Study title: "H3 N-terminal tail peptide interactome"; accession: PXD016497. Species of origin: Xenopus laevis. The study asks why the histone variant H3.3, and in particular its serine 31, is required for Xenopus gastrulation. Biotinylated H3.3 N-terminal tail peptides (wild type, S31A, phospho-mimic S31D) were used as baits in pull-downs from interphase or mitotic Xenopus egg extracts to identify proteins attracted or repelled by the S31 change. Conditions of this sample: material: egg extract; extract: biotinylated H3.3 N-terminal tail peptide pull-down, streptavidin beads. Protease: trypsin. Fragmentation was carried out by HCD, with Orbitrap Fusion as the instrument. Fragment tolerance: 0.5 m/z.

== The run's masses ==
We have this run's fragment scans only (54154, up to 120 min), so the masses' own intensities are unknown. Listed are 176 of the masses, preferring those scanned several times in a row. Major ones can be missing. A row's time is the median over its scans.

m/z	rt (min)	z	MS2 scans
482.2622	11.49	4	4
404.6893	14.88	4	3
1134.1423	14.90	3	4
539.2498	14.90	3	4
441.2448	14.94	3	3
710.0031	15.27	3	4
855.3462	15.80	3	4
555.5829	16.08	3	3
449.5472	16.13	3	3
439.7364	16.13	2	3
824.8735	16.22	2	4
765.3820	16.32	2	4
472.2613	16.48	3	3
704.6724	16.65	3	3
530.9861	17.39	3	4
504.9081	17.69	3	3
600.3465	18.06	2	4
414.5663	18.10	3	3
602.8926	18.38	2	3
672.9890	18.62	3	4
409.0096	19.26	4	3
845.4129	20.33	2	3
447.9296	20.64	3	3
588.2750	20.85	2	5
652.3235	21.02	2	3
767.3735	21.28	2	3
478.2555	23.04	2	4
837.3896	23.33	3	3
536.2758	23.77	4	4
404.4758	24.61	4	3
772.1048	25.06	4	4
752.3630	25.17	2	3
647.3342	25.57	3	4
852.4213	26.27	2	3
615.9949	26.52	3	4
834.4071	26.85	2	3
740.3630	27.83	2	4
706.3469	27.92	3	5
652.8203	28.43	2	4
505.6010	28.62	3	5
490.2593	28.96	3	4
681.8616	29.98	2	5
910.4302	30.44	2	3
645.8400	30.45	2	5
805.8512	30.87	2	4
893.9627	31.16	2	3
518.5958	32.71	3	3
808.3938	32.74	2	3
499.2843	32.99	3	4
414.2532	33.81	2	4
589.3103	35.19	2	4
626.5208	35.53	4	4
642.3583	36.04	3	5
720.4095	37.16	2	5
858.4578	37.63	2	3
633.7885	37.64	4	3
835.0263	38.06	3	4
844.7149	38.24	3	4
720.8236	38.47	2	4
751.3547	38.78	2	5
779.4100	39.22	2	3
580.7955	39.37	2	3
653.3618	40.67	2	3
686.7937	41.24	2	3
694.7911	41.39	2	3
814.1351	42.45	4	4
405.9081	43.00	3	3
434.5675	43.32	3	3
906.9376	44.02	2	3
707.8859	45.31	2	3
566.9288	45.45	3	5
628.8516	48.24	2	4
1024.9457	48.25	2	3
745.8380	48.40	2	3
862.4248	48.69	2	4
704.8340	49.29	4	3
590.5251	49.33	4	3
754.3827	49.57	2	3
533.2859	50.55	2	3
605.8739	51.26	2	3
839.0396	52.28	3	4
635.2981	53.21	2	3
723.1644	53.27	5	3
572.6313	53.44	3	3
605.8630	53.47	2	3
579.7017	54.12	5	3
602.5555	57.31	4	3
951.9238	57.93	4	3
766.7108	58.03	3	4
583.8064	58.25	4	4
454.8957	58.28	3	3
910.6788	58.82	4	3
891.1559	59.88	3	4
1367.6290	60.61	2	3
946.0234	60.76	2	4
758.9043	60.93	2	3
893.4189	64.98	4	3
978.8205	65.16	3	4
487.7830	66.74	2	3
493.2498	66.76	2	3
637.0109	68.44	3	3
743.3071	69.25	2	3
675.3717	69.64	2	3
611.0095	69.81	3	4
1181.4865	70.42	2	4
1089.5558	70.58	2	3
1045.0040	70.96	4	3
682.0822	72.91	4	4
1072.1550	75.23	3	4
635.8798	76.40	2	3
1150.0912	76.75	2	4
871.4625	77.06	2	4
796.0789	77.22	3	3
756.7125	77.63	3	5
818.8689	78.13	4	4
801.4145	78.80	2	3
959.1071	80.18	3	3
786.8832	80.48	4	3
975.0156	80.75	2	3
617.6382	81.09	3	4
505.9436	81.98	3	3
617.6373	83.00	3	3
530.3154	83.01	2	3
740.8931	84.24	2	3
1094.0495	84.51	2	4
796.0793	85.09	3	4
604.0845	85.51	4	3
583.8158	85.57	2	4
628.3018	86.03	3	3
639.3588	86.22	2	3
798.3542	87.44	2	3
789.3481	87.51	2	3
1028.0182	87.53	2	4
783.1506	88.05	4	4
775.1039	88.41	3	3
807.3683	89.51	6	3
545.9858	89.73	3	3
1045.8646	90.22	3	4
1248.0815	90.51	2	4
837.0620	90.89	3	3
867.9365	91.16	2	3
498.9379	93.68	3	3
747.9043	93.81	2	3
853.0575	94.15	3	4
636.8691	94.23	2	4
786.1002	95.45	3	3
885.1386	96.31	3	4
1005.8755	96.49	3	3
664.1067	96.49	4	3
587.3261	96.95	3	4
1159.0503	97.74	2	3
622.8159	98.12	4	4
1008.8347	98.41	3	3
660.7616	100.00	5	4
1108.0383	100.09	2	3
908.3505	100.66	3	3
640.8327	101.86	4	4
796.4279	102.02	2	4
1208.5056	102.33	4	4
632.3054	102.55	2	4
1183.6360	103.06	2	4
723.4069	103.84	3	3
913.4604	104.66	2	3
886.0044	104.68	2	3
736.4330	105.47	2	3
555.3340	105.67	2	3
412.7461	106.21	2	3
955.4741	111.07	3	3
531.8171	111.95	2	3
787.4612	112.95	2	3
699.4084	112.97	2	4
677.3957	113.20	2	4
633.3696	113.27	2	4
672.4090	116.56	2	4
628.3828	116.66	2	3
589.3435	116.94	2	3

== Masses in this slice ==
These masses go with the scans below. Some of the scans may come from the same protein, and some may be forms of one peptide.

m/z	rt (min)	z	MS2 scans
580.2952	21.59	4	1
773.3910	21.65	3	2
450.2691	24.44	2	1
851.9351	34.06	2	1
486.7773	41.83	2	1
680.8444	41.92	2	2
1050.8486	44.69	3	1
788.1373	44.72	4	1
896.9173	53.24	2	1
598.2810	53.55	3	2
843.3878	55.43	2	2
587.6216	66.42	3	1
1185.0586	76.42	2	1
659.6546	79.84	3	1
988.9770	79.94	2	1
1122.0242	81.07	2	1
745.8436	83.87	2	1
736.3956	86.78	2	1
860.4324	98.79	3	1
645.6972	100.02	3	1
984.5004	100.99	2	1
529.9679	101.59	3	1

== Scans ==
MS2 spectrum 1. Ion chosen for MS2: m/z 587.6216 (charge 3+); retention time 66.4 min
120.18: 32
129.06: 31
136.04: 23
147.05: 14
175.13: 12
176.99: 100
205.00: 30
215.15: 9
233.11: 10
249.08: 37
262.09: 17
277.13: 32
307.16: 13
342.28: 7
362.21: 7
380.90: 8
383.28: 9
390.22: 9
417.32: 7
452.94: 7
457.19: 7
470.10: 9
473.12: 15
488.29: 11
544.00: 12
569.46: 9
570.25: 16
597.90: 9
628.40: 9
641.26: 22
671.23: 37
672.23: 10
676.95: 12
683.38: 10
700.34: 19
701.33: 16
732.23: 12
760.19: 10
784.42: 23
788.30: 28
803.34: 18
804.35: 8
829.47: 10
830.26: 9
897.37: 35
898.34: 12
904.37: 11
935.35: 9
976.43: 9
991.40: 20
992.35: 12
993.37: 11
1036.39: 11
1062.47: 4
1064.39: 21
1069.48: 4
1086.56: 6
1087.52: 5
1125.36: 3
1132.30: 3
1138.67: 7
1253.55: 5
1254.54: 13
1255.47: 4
Interpretation: GFGFVDFSTAEDAKAAK, 99%
From: Nucleolin (ncl, P20397)
Peak labels:
147.05	y1
417.32	y4
488.29	y5
732.23	y7
803.34	y8
904.37	y9
452.94	y9++
991.40	y10
1138.67	y11
570.25	y11++
1253.55	y12
676.95	y13++
205.00	b2
262.09	b3
129.06	y1-H2O
628.40	b12-H2O++
176.99	a2
120.18	imm(F)
804.35	y8 isotope
992.35	y10 isotope

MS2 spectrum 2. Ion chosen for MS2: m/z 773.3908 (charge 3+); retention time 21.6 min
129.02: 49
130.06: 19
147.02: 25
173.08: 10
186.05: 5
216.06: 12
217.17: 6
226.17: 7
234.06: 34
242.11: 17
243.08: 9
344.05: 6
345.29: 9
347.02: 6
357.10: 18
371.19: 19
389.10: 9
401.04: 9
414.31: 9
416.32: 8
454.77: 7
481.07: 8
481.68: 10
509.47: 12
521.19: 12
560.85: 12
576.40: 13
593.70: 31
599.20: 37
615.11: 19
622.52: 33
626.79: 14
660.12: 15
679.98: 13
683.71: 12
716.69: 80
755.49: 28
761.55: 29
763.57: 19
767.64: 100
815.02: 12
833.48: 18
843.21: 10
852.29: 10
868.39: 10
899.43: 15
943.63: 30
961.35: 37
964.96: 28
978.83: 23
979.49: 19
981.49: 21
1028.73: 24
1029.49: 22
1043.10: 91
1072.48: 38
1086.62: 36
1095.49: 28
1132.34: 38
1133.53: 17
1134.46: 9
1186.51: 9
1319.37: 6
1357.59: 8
Interpretation: SIRLEFSQGGGPQGGGRGGSAQSK, 99%
From: Nucleolin (ncl, P20397)
Peak labels:
147.02	y1
234.06	y2
1186.51	y13
593.70	y13++
622.52	y14++
981.49	y21++
357.10	b3
599.20	b5
1132.34	b11
615.11	b12++
843.21	b17++
943.63	b20++
978.83	b21++
1043.10	b22++
1086.62	b23++
129.02	y1-H2O
216.06	y2-H2O
344.05	y3-H2O
173.08	a2
481.68	b8++ or y11++
961.35	y11 or b8
1357.59	b13 or y16
767.64	p-H2O+++
1133.53	b11 isotope

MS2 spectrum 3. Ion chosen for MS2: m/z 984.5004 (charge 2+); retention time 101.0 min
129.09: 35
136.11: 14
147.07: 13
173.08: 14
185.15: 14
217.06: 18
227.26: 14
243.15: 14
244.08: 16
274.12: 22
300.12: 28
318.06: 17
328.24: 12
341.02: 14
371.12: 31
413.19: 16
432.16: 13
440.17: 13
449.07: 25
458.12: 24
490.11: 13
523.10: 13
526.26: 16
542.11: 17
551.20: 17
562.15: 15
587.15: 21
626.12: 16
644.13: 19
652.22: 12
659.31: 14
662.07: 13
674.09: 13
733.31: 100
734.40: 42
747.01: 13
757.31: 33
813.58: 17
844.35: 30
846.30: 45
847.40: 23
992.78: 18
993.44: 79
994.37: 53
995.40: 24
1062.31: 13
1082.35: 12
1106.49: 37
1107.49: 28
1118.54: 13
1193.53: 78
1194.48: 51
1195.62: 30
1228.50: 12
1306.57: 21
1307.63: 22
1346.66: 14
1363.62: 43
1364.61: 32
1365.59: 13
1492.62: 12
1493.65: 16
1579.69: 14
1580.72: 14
Interpretation: TDTASEGLSIFIGNLNSTK, 99%
From: Nucleolin (ncl, P20397)
Peak labels:
147.07	y1
449.07	y4
562.15	y5
733.31	y7
846.30	y8
993.44	y9
1106.49	y10
1193.53	y11
1306.57	y12
1363.62	y13
1492.62	y14
747.01	y14++
1579.69	y15
217.06	b2
318.06	b3
662.07	b7
129.09	y1-H2O
432.16	y4-NH3
659.31	y6-NH3
1346.66	y13-NH3
300.12	b3-H2O
371.12	b4-H2O
458.12	b5-H2O
587.15	b6-H2O
644.13	b7-H2O
757.31	b8-H2O
734.40	y7 isotope
847.40	y8 isotope
994.37	y9 isotope
1107.49	y10 isotope
1194.48	y11 isotope
1364.61	y13 isotope
1580.72	y15 isotope

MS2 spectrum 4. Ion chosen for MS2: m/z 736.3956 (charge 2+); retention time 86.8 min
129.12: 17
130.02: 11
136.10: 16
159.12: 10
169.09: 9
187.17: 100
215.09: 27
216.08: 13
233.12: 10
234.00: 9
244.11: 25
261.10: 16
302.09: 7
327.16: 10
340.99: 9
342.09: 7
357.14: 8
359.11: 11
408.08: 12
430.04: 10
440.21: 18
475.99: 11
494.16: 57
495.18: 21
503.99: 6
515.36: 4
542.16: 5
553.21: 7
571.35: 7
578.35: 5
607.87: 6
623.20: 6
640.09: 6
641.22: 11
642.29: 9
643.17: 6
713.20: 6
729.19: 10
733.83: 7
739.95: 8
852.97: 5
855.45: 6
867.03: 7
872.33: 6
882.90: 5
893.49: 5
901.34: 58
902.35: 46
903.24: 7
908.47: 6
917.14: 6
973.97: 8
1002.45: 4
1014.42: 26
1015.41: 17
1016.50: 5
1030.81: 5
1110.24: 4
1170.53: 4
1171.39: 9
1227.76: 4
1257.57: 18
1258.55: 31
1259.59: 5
Interpretation: TISGVIPYFPYSK, 99%
From: Phosphoribosyl pyrophosphate synthase-associated protein 2 (XELAEV_18047754mg, A0A974BWE8)
Peak labels:
494.16	y4
641.22	y5
901.34	y7
1014.42	y8
1170.53	y10
1257.57	y11
215.09	b2
302.09	b3
359.11	b4
571.35	b6
623.20	y5-H2O
340.99	b4-H2O
440.21	b5-H2O
553.21	b6-H2O
187.17	a2
136.10	imm(Y)
495.18	y4 isotope
1015.41	y8 isotope

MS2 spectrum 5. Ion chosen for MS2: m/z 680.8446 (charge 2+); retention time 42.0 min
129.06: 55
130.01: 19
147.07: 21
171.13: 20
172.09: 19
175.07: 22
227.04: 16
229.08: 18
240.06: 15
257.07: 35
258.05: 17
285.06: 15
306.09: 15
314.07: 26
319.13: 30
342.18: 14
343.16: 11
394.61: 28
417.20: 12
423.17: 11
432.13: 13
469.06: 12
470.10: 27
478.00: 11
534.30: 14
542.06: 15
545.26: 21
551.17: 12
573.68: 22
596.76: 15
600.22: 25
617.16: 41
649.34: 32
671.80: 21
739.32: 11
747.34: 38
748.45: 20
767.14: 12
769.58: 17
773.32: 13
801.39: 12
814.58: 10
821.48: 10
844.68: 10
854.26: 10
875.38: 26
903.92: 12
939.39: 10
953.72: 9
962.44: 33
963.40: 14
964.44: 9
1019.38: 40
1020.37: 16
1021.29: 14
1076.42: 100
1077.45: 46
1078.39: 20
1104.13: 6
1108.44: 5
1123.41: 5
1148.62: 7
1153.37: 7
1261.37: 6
Interpretation: GGGLGGSQSDLLSGR, 99%
From: Catenin delta-1 (ctnnd1, Q8AXM9)
Peak labels:
175.07	y1
319.13	y3
432.13	y4
545.26	y5
747.34	y7
875.38	y8
962.44	y9
1019.38	y10
1076.42	y11
285.06	b4
342.18	b5
257.07	a4
314.07	a5
671.80	p-H2O++
748.45	y7 isotope
963.40	y9 isotope
1020.37	y10 isotope
1077.45	y11 isotope

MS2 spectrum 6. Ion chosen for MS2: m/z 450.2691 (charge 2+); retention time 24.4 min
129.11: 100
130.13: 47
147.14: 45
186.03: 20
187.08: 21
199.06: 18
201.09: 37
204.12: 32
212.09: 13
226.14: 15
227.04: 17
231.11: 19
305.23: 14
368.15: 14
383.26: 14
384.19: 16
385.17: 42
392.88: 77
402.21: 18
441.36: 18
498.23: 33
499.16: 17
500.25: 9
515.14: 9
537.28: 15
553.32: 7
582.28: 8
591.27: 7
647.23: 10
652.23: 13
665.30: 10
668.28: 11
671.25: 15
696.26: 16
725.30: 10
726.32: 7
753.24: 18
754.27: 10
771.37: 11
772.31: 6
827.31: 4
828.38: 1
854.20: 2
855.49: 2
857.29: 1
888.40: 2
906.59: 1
Interpretation: DIRIPTGK, 99%
From: Nucleolin (ncl, P20397)
Peak labels:
147.14	y1
204.12	y2
305.23	y3
402.21	y4
515.14	y5
671.25	y6
392.88	y7++
385.17	b3
498.23	b4
696.26	b6
753.24	b7
129.11	y1-H2O
186.03	y2-H2O
187.08	y2-NH3
368.15	b3-NH3
201.09	a2
441.36	p-H2O++
754.27	b7 isotope

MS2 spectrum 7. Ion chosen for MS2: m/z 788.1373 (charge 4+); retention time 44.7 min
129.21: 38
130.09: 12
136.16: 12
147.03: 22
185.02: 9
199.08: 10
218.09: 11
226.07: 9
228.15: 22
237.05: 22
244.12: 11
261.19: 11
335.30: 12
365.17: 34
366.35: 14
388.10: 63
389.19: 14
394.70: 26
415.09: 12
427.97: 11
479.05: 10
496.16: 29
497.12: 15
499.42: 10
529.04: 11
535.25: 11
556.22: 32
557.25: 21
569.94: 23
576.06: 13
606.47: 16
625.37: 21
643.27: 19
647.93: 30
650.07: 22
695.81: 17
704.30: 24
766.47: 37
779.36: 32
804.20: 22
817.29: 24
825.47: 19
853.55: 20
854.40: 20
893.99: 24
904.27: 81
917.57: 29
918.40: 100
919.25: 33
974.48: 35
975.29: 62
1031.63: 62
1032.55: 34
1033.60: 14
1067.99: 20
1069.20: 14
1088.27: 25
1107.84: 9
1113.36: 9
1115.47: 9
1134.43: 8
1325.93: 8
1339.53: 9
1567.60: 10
Interpretation: INHMPADTRQEIQDGQINIASSSSPAPSGK, 99%
From: BRCA1-associated protein (brap.L, Q6DE17)
Peak labels:
147.03	y1
388.10	y4
556.22	y6
643.27	y7
817.29	y9
904.27	y10
975.29	y11
228.15	b2
365.17	b3
496.16	b4
779.36	b7
825.47	b14++
918.40	b16++
974.48	b17++
650.07	b17+++
1031.63	b18++
129.21	y1-H2O
479.05	b4-NH3
1088.27	b19++ or y12
389.19	y4 isotope

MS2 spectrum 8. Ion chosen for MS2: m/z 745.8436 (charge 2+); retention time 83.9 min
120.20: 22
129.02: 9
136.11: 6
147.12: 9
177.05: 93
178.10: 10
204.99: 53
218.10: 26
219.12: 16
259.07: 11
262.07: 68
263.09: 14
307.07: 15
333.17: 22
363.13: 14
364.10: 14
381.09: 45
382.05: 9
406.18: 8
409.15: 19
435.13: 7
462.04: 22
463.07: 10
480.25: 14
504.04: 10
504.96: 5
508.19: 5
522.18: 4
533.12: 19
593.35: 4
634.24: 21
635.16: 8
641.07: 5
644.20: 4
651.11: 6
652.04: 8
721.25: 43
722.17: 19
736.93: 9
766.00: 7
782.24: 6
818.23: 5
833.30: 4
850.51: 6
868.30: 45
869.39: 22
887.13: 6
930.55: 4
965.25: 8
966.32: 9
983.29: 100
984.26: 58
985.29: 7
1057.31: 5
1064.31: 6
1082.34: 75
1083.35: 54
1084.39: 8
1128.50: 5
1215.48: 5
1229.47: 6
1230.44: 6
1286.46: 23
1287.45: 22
Compared with scan 1, the neutral mass is about 270.17 Da lighter. The peaks in common include scan 1's b2, b3 and y1. Shifted by that mass: scan 1's y5 to 218.10 (y2 here), y7 to 462.04 (y4 here), y8 to 533.12 (y5 here), y9 to 634.24 (y6 here), y10 to 721.25 (y7 here).
Interpretation: GFGFVDFSTAEDAK, 99%
From: Nucleolin (ncl, P20397)
Peak labels:
147.12	y1
218.10	y2
333.17	y3
462.04	y4
533.12	y5
634.24	y6
721.25	y7
868.30	y8
435.13	y8++
983.29	y9
1082.34	y10
1229.47	y11
1286.46	y12
644.20	y12++
204.99	b2
262.07	b3
409.15	b4
508.19	b5
129.02	y1-H2O
965.25	y9-H2O
966.32	y9-NH3
1064.31	y10-H2O
177.05	a2
381.09	a4
480.25	a5
736.93	p-H2O++
635.16	y6 isotope
722.17	y7 isotope
869.39	y8 isotope
984.26	y9 isotope
1083.35	y10 isotope
1287.45	y12 isotope

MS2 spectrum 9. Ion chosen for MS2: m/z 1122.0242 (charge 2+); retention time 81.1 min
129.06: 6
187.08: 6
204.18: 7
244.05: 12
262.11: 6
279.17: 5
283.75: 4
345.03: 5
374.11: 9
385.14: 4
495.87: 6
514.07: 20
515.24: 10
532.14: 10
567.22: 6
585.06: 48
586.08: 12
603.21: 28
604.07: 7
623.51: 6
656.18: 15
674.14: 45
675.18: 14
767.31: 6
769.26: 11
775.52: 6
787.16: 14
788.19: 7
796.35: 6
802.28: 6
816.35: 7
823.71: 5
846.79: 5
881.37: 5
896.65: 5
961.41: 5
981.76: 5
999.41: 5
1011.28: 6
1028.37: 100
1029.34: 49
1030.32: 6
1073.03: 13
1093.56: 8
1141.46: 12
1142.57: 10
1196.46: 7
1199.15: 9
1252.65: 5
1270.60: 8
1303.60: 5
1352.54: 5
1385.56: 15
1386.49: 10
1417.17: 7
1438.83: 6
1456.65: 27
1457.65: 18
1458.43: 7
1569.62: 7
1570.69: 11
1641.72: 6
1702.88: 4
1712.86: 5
Interpretation: [Acetyl]-SEDGTAAIADEIPEQQNAVSR, 99%
From: Perilipin (plin3.S, Q6DE12)
Peak labels:
262.11	y2
802.28	y7
1028.37	y9
1141.46	y10
1270.60	y11
1385.56	y12
1456.65	y13
374.11	b3
532.14	b5
603.21	b6
787.16	b8
244.05	y2-H2O
1011.28	y9-NH3
1252.65	y11-H2O
514.07	b5-H2O
585.06	b6-H2O
656.18	b7-H2O
769.26	b8-H2O
674.14	b7 or y6
586.08	b6-H2O isotope
604.07	b6 isotope
788.19	b8 isotope
1029.34	y9 isotope
1142.57	y10 isotope
1386.49	y12 isotope
1457.65	y13 isotope

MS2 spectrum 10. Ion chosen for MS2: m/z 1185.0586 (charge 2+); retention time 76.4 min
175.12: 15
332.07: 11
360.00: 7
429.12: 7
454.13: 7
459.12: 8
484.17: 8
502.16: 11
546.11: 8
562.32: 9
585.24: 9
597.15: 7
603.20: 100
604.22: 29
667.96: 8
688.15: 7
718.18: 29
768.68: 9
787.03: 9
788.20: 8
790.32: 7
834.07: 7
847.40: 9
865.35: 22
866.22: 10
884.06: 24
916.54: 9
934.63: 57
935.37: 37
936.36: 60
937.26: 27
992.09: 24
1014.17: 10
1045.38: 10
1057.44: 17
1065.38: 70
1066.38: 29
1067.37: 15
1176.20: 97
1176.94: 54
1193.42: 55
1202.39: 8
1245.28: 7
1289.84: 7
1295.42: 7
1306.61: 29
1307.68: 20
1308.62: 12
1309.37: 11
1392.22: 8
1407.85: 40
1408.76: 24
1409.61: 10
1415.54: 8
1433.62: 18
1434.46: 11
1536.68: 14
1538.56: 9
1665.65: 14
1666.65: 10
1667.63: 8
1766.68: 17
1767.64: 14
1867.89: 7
Interpretation: GLSEDTTEETLKEAFDGSVNAR, 99%
From: Nucleolin (ncl, P20397)
Peak labels:
175.12	y1
360.00	y3
459.12	y4
546.11	y5
718.18	y7
865.35	y8
936.36	y9
1065.38	y10
1193.42	y11
597.15	y11++
1306.61	y12
1407.85	y13
1536.68	y14
768.68	y14++
1665.65	y15
1867.89	y17
934.63	y17++
992.09	y18++
502.16	b5
1433.62	b13
847.40	y8-H2O
484.17	b5-H2O
1045.38	b10-H2O
1415.54	b13-H2O
585.24	y6-H2O or b6-H2O
603.20	y6 or b6
884.06	y16++ or b16++
1766.68	b16 or y16
1176.20	p-H2O++
1176.94	p-NH3++
866.22	y8 isotope
937.26	y9 isotope
1066.38	y10 isotope
1307.68	y12 isotope
1408.76	y13 isotope
1434.46	b13 isotope
1666.65	y15 isotope

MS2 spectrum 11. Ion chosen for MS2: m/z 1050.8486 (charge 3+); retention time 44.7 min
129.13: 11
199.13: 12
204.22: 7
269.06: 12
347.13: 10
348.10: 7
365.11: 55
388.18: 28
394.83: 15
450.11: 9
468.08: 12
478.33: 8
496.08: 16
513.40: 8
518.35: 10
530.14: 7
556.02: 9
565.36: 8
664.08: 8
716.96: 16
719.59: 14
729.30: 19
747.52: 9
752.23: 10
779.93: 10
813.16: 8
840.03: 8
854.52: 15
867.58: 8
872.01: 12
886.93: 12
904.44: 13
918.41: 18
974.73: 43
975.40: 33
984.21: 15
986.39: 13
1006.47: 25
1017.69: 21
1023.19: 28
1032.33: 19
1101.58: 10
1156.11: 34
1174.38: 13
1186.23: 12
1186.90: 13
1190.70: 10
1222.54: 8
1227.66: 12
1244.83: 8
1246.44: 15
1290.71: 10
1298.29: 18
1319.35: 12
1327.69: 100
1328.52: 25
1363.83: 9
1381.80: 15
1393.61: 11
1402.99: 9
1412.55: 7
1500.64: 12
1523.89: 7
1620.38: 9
Interpretation: INHMPADTRQEIQDGQINIASSSSPAPSGK isolated at M+1, 85%
From: BRCA1-associated protein (brap.L, Q6DE17)
Peak labels:
204.22	y2
388.18	y4
556.02	y6
904.44	y10
975.40	y11
1500.64	y16
1186.23	y23++
1327.69	y26++
1393.61	y27++
365.11	b3
496.08	b4
664.08	b6
918.41	b16++
974.73	b17++
1381.80	b26++
129.13	y1-H2O
347.13	b3-H2O
478.33	b4-H2O
468.08	a4
565.36	a5

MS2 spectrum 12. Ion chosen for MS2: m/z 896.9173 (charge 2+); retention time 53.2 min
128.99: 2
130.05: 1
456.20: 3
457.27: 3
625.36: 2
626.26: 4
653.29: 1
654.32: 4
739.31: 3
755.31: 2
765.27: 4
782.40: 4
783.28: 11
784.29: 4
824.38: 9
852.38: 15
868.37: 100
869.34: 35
Interpretation: KFGYVDFSSEEEVEK, 60%
From: Nucleolin (ncl, P20397), if the peptide is right
Peak labels: -

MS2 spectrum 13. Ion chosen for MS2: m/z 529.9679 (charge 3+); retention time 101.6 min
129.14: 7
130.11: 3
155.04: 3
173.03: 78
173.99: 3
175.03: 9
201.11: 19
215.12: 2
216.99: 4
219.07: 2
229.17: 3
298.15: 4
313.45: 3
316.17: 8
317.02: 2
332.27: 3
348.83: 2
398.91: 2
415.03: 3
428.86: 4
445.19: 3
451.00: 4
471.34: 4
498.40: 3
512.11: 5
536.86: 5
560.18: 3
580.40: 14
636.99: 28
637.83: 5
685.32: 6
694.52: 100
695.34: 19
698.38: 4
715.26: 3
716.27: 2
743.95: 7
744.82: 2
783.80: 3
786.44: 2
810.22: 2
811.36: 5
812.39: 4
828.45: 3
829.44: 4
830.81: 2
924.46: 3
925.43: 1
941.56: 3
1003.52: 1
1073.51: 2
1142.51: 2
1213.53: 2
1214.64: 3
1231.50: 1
Interpretation: TVDISMILAEAIRR, 99%
From: Phosphoribosyl pyrophosphate synthase-associated protein 2 (XELAEV_18047754mg, A0A974BWE8)
Peak labels:
175.03	y1
715.26	y6
828.45	y7
415.03	y7++
941.56	y8
471.34	y8++
536.86	y9++
580.40	y10++
636.99	y11++
694.52	y12++
743.95	y13++
201.11	b2
316.17	b3
1073.51	b10
298.15	b3-H2O
173.03	a2

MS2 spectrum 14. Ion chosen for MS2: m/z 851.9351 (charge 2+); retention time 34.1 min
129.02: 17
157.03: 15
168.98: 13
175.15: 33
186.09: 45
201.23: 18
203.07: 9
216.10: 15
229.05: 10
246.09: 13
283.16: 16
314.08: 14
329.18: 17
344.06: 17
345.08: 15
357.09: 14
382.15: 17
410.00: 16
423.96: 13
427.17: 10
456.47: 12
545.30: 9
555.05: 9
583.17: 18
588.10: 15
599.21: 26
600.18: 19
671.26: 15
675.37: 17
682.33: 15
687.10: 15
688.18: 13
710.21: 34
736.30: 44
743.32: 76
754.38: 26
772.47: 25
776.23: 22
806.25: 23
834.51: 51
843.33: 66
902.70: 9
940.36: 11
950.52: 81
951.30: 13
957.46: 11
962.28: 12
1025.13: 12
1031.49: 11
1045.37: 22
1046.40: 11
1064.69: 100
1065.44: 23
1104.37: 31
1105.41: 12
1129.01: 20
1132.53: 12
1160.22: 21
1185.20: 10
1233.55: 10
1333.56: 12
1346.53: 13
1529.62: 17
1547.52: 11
Relative to scan 2, this peptide measures about 615.29 Da lighter. The peaks in common include that scan's b3, b5 and b11.
Interpretation: SIRLEFSQGGGPQGGGR, 99%
From: Nucleolin (ncl, P20397)
Peak labels:
175.15	y1
957.46	y11
1104.37	y12
1233.55	y13
1346.53	y14
201.23	b2
357.09	b3
599.21	b5
1132.53	b11
736.30	b15++
157.03	y1-H2O
940.36	y11-NH3
329.18	a3
1105.41	y12 isotope

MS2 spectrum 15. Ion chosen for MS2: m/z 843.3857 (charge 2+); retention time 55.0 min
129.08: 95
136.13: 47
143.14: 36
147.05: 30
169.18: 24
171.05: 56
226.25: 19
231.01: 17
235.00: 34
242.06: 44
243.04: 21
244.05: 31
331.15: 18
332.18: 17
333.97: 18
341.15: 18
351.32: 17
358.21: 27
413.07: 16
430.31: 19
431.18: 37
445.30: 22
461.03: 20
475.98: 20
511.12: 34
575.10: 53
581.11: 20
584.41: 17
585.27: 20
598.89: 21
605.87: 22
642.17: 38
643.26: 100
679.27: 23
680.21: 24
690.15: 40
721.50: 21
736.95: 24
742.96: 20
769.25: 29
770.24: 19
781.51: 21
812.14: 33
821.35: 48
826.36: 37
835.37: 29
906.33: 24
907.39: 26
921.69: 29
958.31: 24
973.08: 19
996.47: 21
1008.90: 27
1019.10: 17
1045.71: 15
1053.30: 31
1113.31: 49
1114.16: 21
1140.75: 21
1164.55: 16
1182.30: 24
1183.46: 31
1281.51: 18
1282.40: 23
Interpretation: GIAYVEFSNEDEANK, 98%
From: Nucleolin (ncl, P20397)
Peak labels:
147.05	y1
461.03	y4
906.33	y8
1053.30	y9
1182.30	y10
1281.51	y11
171.05	b2
242.06	b3
129.08	y1-H2O
143.14	a2
136.13	imm(Y)

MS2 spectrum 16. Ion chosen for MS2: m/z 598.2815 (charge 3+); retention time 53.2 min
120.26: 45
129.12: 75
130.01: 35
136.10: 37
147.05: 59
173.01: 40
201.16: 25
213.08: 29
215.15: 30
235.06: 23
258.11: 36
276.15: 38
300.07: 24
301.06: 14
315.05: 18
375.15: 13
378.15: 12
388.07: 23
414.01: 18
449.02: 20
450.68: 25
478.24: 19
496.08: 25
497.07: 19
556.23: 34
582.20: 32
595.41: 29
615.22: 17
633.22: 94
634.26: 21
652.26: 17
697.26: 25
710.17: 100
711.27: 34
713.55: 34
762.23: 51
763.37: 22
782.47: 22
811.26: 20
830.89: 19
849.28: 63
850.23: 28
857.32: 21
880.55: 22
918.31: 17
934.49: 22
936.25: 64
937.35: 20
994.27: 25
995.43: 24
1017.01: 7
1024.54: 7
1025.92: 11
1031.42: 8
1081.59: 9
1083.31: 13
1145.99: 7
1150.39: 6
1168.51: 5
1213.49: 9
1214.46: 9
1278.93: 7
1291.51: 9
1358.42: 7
Interpretation: KFGYVDFSSEEEVEK, 99%
From: Nucleolin (ncl, P20397)
Peak labels:
147.05	y1
375.15	y3
633.22	y5
762.23	y6
849.28	y7
936.25	y8
1083.31	y9
496.08	b4
595.41	b5
857.32	b7
1031.42	b9
129.12	y1-H2O
615.22	y5-H2O
315.05	b3-H2O
478.24	b4-H2O
258.11	b2-H2O or y2-H2O
276.15	y2 or b2
710.17	b6 or b12++
120.26	imm(F)
136.10	imm(Y)
634.26	y5 isotope
763.37	y6 isotope
850.23	y7 isotope
937.35	y8 isotope

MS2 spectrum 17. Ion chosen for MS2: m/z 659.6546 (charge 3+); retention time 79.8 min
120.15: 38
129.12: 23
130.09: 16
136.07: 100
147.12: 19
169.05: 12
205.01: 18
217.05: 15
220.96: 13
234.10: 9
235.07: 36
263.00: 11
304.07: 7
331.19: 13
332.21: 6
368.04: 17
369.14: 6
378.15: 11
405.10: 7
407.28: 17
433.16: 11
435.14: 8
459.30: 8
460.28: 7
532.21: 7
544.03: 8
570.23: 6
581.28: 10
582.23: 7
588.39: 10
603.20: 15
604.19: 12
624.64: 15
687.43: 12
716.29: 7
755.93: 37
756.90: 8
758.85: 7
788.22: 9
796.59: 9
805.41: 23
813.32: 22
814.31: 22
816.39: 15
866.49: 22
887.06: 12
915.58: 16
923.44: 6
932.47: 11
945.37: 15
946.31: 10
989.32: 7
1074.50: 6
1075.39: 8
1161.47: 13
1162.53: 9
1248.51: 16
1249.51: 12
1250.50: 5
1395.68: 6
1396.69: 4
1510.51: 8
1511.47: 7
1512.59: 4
Interpretation: FGYVDFSSEEEVEKALK, 99%
From: Nucleolin (ncl, P20397)
Peak labels:
147.12	y1
331.19	y3
459.30	y4
588.39	y5
687.43	y6
816.39	y7
945.37	y8
1074.50	y9
1248.51	y11
624.64	y11++
1395.68	y12
1510.51	y13
755.93	y13++
805.41	y14++
887.06	y15++
915.58	y16++
205.01	b2
368.04	b3
234.10	b4++
129.12	y1-H2O
570.23	y5-H2O
581.28	b10++ or y10++
1161.47	y10 or b10
120.15	imm(F)
136.07	imm(Y)
369.14	b3 isotope
946.31	y8 isotope
1249.51	y11 isotope
1396.69	y12 isotope
1511.47	y13 isotope

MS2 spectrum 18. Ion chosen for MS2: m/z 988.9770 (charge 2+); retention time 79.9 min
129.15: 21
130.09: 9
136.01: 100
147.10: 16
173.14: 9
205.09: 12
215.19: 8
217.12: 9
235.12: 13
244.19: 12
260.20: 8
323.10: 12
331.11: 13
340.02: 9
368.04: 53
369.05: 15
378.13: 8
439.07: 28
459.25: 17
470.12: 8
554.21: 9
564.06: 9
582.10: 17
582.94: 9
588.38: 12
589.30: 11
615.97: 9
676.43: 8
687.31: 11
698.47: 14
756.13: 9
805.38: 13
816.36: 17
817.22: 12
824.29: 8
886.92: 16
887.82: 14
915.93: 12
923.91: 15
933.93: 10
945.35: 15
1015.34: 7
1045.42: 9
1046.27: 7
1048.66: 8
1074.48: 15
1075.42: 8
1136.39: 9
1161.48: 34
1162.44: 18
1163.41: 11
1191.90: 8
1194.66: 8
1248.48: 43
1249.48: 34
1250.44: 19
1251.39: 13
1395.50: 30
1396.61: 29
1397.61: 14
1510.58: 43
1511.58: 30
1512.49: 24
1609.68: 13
The same neutral mass as scan 17, at another charge and at about the same time. Shared peaks include that scan's y7, y8, y9, y11, y12, y13, y14++ and y15++.
Interpretation: FGYVDFSSEEEVEKALK, 98%
From: Nucleolin (ncl, P20397)
Peak labels:
147.10	y1
260.20	y2
331.11	y3
459.25	y4
588.38	y5
687.31	y6
816.36	y7
945.35	y8
1074.48	y9
1161.48	y10
1248.48	y11
1395.50	y12
698.47	y12++
1510.58	y13
1609.68	y14
805.38	y14++
886.92	y15++
205.09	b2
368.04	b3
582.10	b5
824.29	b14++
564.06	b5-H2O
1015.34	b9-NH3
340.02	a3
439.07	a4
554.21	a5
915.93	b16++ or y16++
136.01	imm(Y)
369.05	b3 isotope
1075.42	y9 isotope
1162.44	y10 isotope
1249.48	y11 isotope
1396.61	y12 isotope
1511.58	y13 isotope

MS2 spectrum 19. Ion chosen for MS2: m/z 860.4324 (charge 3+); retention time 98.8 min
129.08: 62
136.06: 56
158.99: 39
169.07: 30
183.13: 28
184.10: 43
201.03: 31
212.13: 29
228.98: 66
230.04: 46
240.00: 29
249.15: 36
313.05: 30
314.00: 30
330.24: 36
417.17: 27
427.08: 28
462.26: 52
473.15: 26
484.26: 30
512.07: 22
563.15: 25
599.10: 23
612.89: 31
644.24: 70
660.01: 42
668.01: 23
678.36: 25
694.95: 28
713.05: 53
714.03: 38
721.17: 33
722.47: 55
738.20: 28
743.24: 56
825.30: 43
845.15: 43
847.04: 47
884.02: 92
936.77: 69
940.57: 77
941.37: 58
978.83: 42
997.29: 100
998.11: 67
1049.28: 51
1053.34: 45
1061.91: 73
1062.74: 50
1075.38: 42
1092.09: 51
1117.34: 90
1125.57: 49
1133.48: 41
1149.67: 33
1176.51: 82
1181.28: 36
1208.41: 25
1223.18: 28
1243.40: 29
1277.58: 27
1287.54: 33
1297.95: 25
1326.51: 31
Interpretation: NNTQELLTQLHHTIDLMDSVTR, 99%
From: Perilipin (plin3.S, Q6DE12)
Peak labels:
462.26	y4
1049.28	y9
1287.54	y11
644.24	y11++
713.05	y12++
884.02	y15++
940.57	y16++
997.29	y17++
1061.91	y18++
1125.57	y19++
1176.51	y20++
228.98	b2
330.24	b3
936.77	b16++
212.13	b2-NH3
313.05	b3-NH3
201.03	a2

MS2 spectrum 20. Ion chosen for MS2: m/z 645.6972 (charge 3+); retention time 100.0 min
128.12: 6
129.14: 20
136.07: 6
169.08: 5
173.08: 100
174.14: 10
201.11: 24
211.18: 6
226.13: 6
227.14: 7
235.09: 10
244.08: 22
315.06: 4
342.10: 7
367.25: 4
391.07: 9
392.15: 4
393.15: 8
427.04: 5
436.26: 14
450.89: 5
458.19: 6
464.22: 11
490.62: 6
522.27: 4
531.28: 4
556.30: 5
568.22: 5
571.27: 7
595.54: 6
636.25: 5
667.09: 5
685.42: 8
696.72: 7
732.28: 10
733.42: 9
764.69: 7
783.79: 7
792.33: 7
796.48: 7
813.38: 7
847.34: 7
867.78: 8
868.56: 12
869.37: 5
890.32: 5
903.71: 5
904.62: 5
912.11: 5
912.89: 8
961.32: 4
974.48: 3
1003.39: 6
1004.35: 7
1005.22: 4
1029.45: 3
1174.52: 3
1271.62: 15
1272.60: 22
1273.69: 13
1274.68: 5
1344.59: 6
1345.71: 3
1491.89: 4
Interpretation: SIAAAIHPSLEIPLMFPK, 99%
From: Phosphoribosyl pyrophosphate synthase-associated protein 2 (XELAEV_18047754mg, A0A974BWE8)
Peak labels:
244.08	y2
391.07	y3
522.27	y4
732.28	y6
974.48	y8
1174.52	y10
1271.62	y11
201.11	b2
961.32	b10
129.14	y1-H2O
226.13	y2-H2O
227.14	y2-NH3
464.22	y12-H2O+++
173.08	a2

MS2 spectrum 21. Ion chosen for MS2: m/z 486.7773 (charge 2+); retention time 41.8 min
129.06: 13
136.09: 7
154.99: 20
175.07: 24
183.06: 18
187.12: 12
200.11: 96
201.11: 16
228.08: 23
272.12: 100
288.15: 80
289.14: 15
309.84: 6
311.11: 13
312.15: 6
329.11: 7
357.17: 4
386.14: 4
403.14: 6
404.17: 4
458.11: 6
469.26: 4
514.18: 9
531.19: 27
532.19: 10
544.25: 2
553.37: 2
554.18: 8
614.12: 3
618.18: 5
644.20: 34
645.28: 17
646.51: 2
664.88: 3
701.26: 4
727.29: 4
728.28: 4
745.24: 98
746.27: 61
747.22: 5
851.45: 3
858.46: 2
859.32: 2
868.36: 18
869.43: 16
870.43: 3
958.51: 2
Interpretation: NLTIQDIR, 99%
From: Nucleolin (ncl, P20397)
Peak labels:
175.07	y1
288.15	y2
403.14	y3
531.19	y4
644.20	y5
745.24	y6
858.46	y7
228.08	b2
329.11	b3
386.14	y3-NH3
514.18	y4-NH3
727.29	y6-H2O
728.28	y6-NH3
311.11	b3-H2O
553.37	b5-NH3
200.11	a2
532.19	y4 isotope
645.28	y5 isotope
746.27	y6 isotope

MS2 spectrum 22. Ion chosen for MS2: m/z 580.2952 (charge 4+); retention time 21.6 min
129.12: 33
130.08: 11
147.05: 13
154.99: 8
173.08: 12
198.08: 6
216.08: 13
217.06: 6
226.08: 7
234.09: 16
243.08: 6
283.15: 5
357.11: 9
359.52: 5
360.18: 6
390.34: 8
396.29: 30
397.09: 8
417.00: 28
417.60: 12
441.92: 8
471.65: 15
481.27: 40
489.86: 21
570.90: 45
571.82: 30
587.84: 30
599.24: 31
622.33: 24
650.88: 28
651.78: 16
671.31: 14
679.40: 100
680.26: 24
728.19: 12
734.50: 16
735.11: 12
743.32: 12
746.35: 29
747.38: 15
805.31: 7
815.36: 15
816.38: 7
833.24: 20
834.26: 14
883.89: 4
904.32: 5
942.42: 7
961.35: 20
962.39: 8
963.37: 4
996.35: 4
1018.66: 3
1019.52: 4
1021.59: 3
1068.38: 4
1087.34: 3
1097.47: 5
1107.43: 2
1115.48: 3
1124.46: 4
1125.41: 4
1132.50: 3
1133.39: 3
The same neutral mass as scan 2, in a different charge state and at about the same time. Recurring here: that scan's b3, b5, b11, y1, y2 and y14++.
Interpretation: SIRLEFSQGGGPQGGGRGGSAQSK, 99%
From: Nucleolin (ncl, P20397)
Peak labels:
147.05	y1
234.09	y2
904.32	y10
961.35	y11
622.33	y14++
650.88	y15++
743.32	y17++
357.11	b3
599.24	b5
746.35	b6
833.24	b7
417.60	b7++
1132.50	b11
129.12	y1-H2O
216.08	y2-H2O
815.36	b7-H2O
1115.48	b11-NH3
173.08	a2
805.31	a7
481.27	b8++ or y11++
679.40	y16++ or b13++
747.38	b6 isotope
962.39	y11 isotope

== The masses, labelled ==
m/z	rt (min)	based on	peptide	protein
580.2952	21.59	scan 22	SIRLEFSQGGGPQGGGRGGSAQSK	ncl
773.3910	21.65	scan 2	SIRLEFSQGGGPQGGGRGGSAQSK	ncl
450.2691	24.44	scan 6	DIRIPTGK	ncl
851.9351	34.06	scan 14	SIRLEFSQGGGPQGGGR	ncl
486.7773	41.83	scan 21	NLTIQDIR	ncl
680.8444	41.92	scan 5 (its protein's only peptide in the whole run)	GGGLGGSQSDLLSGR	ctnnd1 (rests on one peptide)
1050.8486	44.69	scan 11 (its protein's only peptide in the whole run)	INHMPADTRQEIQDGQINIASSSSPAPSGK isolated at M+1	brap.L (rests on one peptide)
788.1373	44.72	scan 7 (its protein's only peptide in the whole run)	INHMPADTRQEIQDGQINIASSSSPAPSGK	brap.L (rests on one peptide)
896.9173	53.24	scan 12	KFGYVDFSSEEEVEK (uncertain)	ncl, if the peptide is right
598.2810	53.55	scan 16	KFGYVDFSSEEEVEK	ncl
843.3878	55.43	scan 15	GIAYVEFSNEDEANK	ncl
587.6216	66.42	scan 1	GFGFVDFSTAEDAKAAK	ncl
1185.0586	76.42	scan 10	GLSEDTTEETLKEAFDGSVNAR	ncl
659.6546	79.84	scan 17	FGYVDFSSEEEVEKALK	ncl
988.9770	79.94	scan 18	FGYVDFSSEEEVEKALK	ncl
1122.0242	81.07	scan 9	[Acetyl]-SEDGTAAIADEIPEQQNAVSR	plin3.S
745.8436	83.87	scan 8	GFGFVDFSTAEDAK	ncl
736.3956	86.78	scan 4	TISGVIPYFPYSK	Phosphoribosyl pyrophosphate synthase-associated protein 2 (A0A974BWE8)
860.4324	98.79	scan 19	NNTQELLTQLHHTIDLMDSVTR	plin3.S
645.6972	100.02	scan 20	SIAAAIHPSLEIPLMFPK	Phosphoribosyl pyrophosphate synthase-associated protein 2 (A0A974BWE8)
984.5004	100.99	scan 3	TDTASEGLSIFIGNLNSTK	ncl
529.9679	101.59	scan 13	TVDISMILAEAIRR	Phosphoribosyl pyrophosphate synthase-associated protein 2 (A0A974BWE8)

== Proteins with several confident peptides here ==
- Scans 1, 2, 3, 6, 8, 10, 14, 15, 16, 17, 18, 21 and 22: 11 peptides of Nucleolin (ncl, P20397). These scans cover residues 226-244, 261-268, 274-291, 350-357, 363-377, 480-503, 509-530 and 542-558 of its 651 residues. Scan 12 may belong here too.
- Scans 4, 13 and 20: 3 peptides of Phosphoribosyl pyrophosphate synthase-associated protein 2 (XELAEV_18047754mg, A0A974BWE8). These scans cover residues 91-103, 221-238 and 327-340 of its 358 residues.
- Scans 9 and 19: 2 peptides of Perilipin (plin3.S, Q6DE12). These scans cover residues 2-22 and 253-274 of its 425 residues.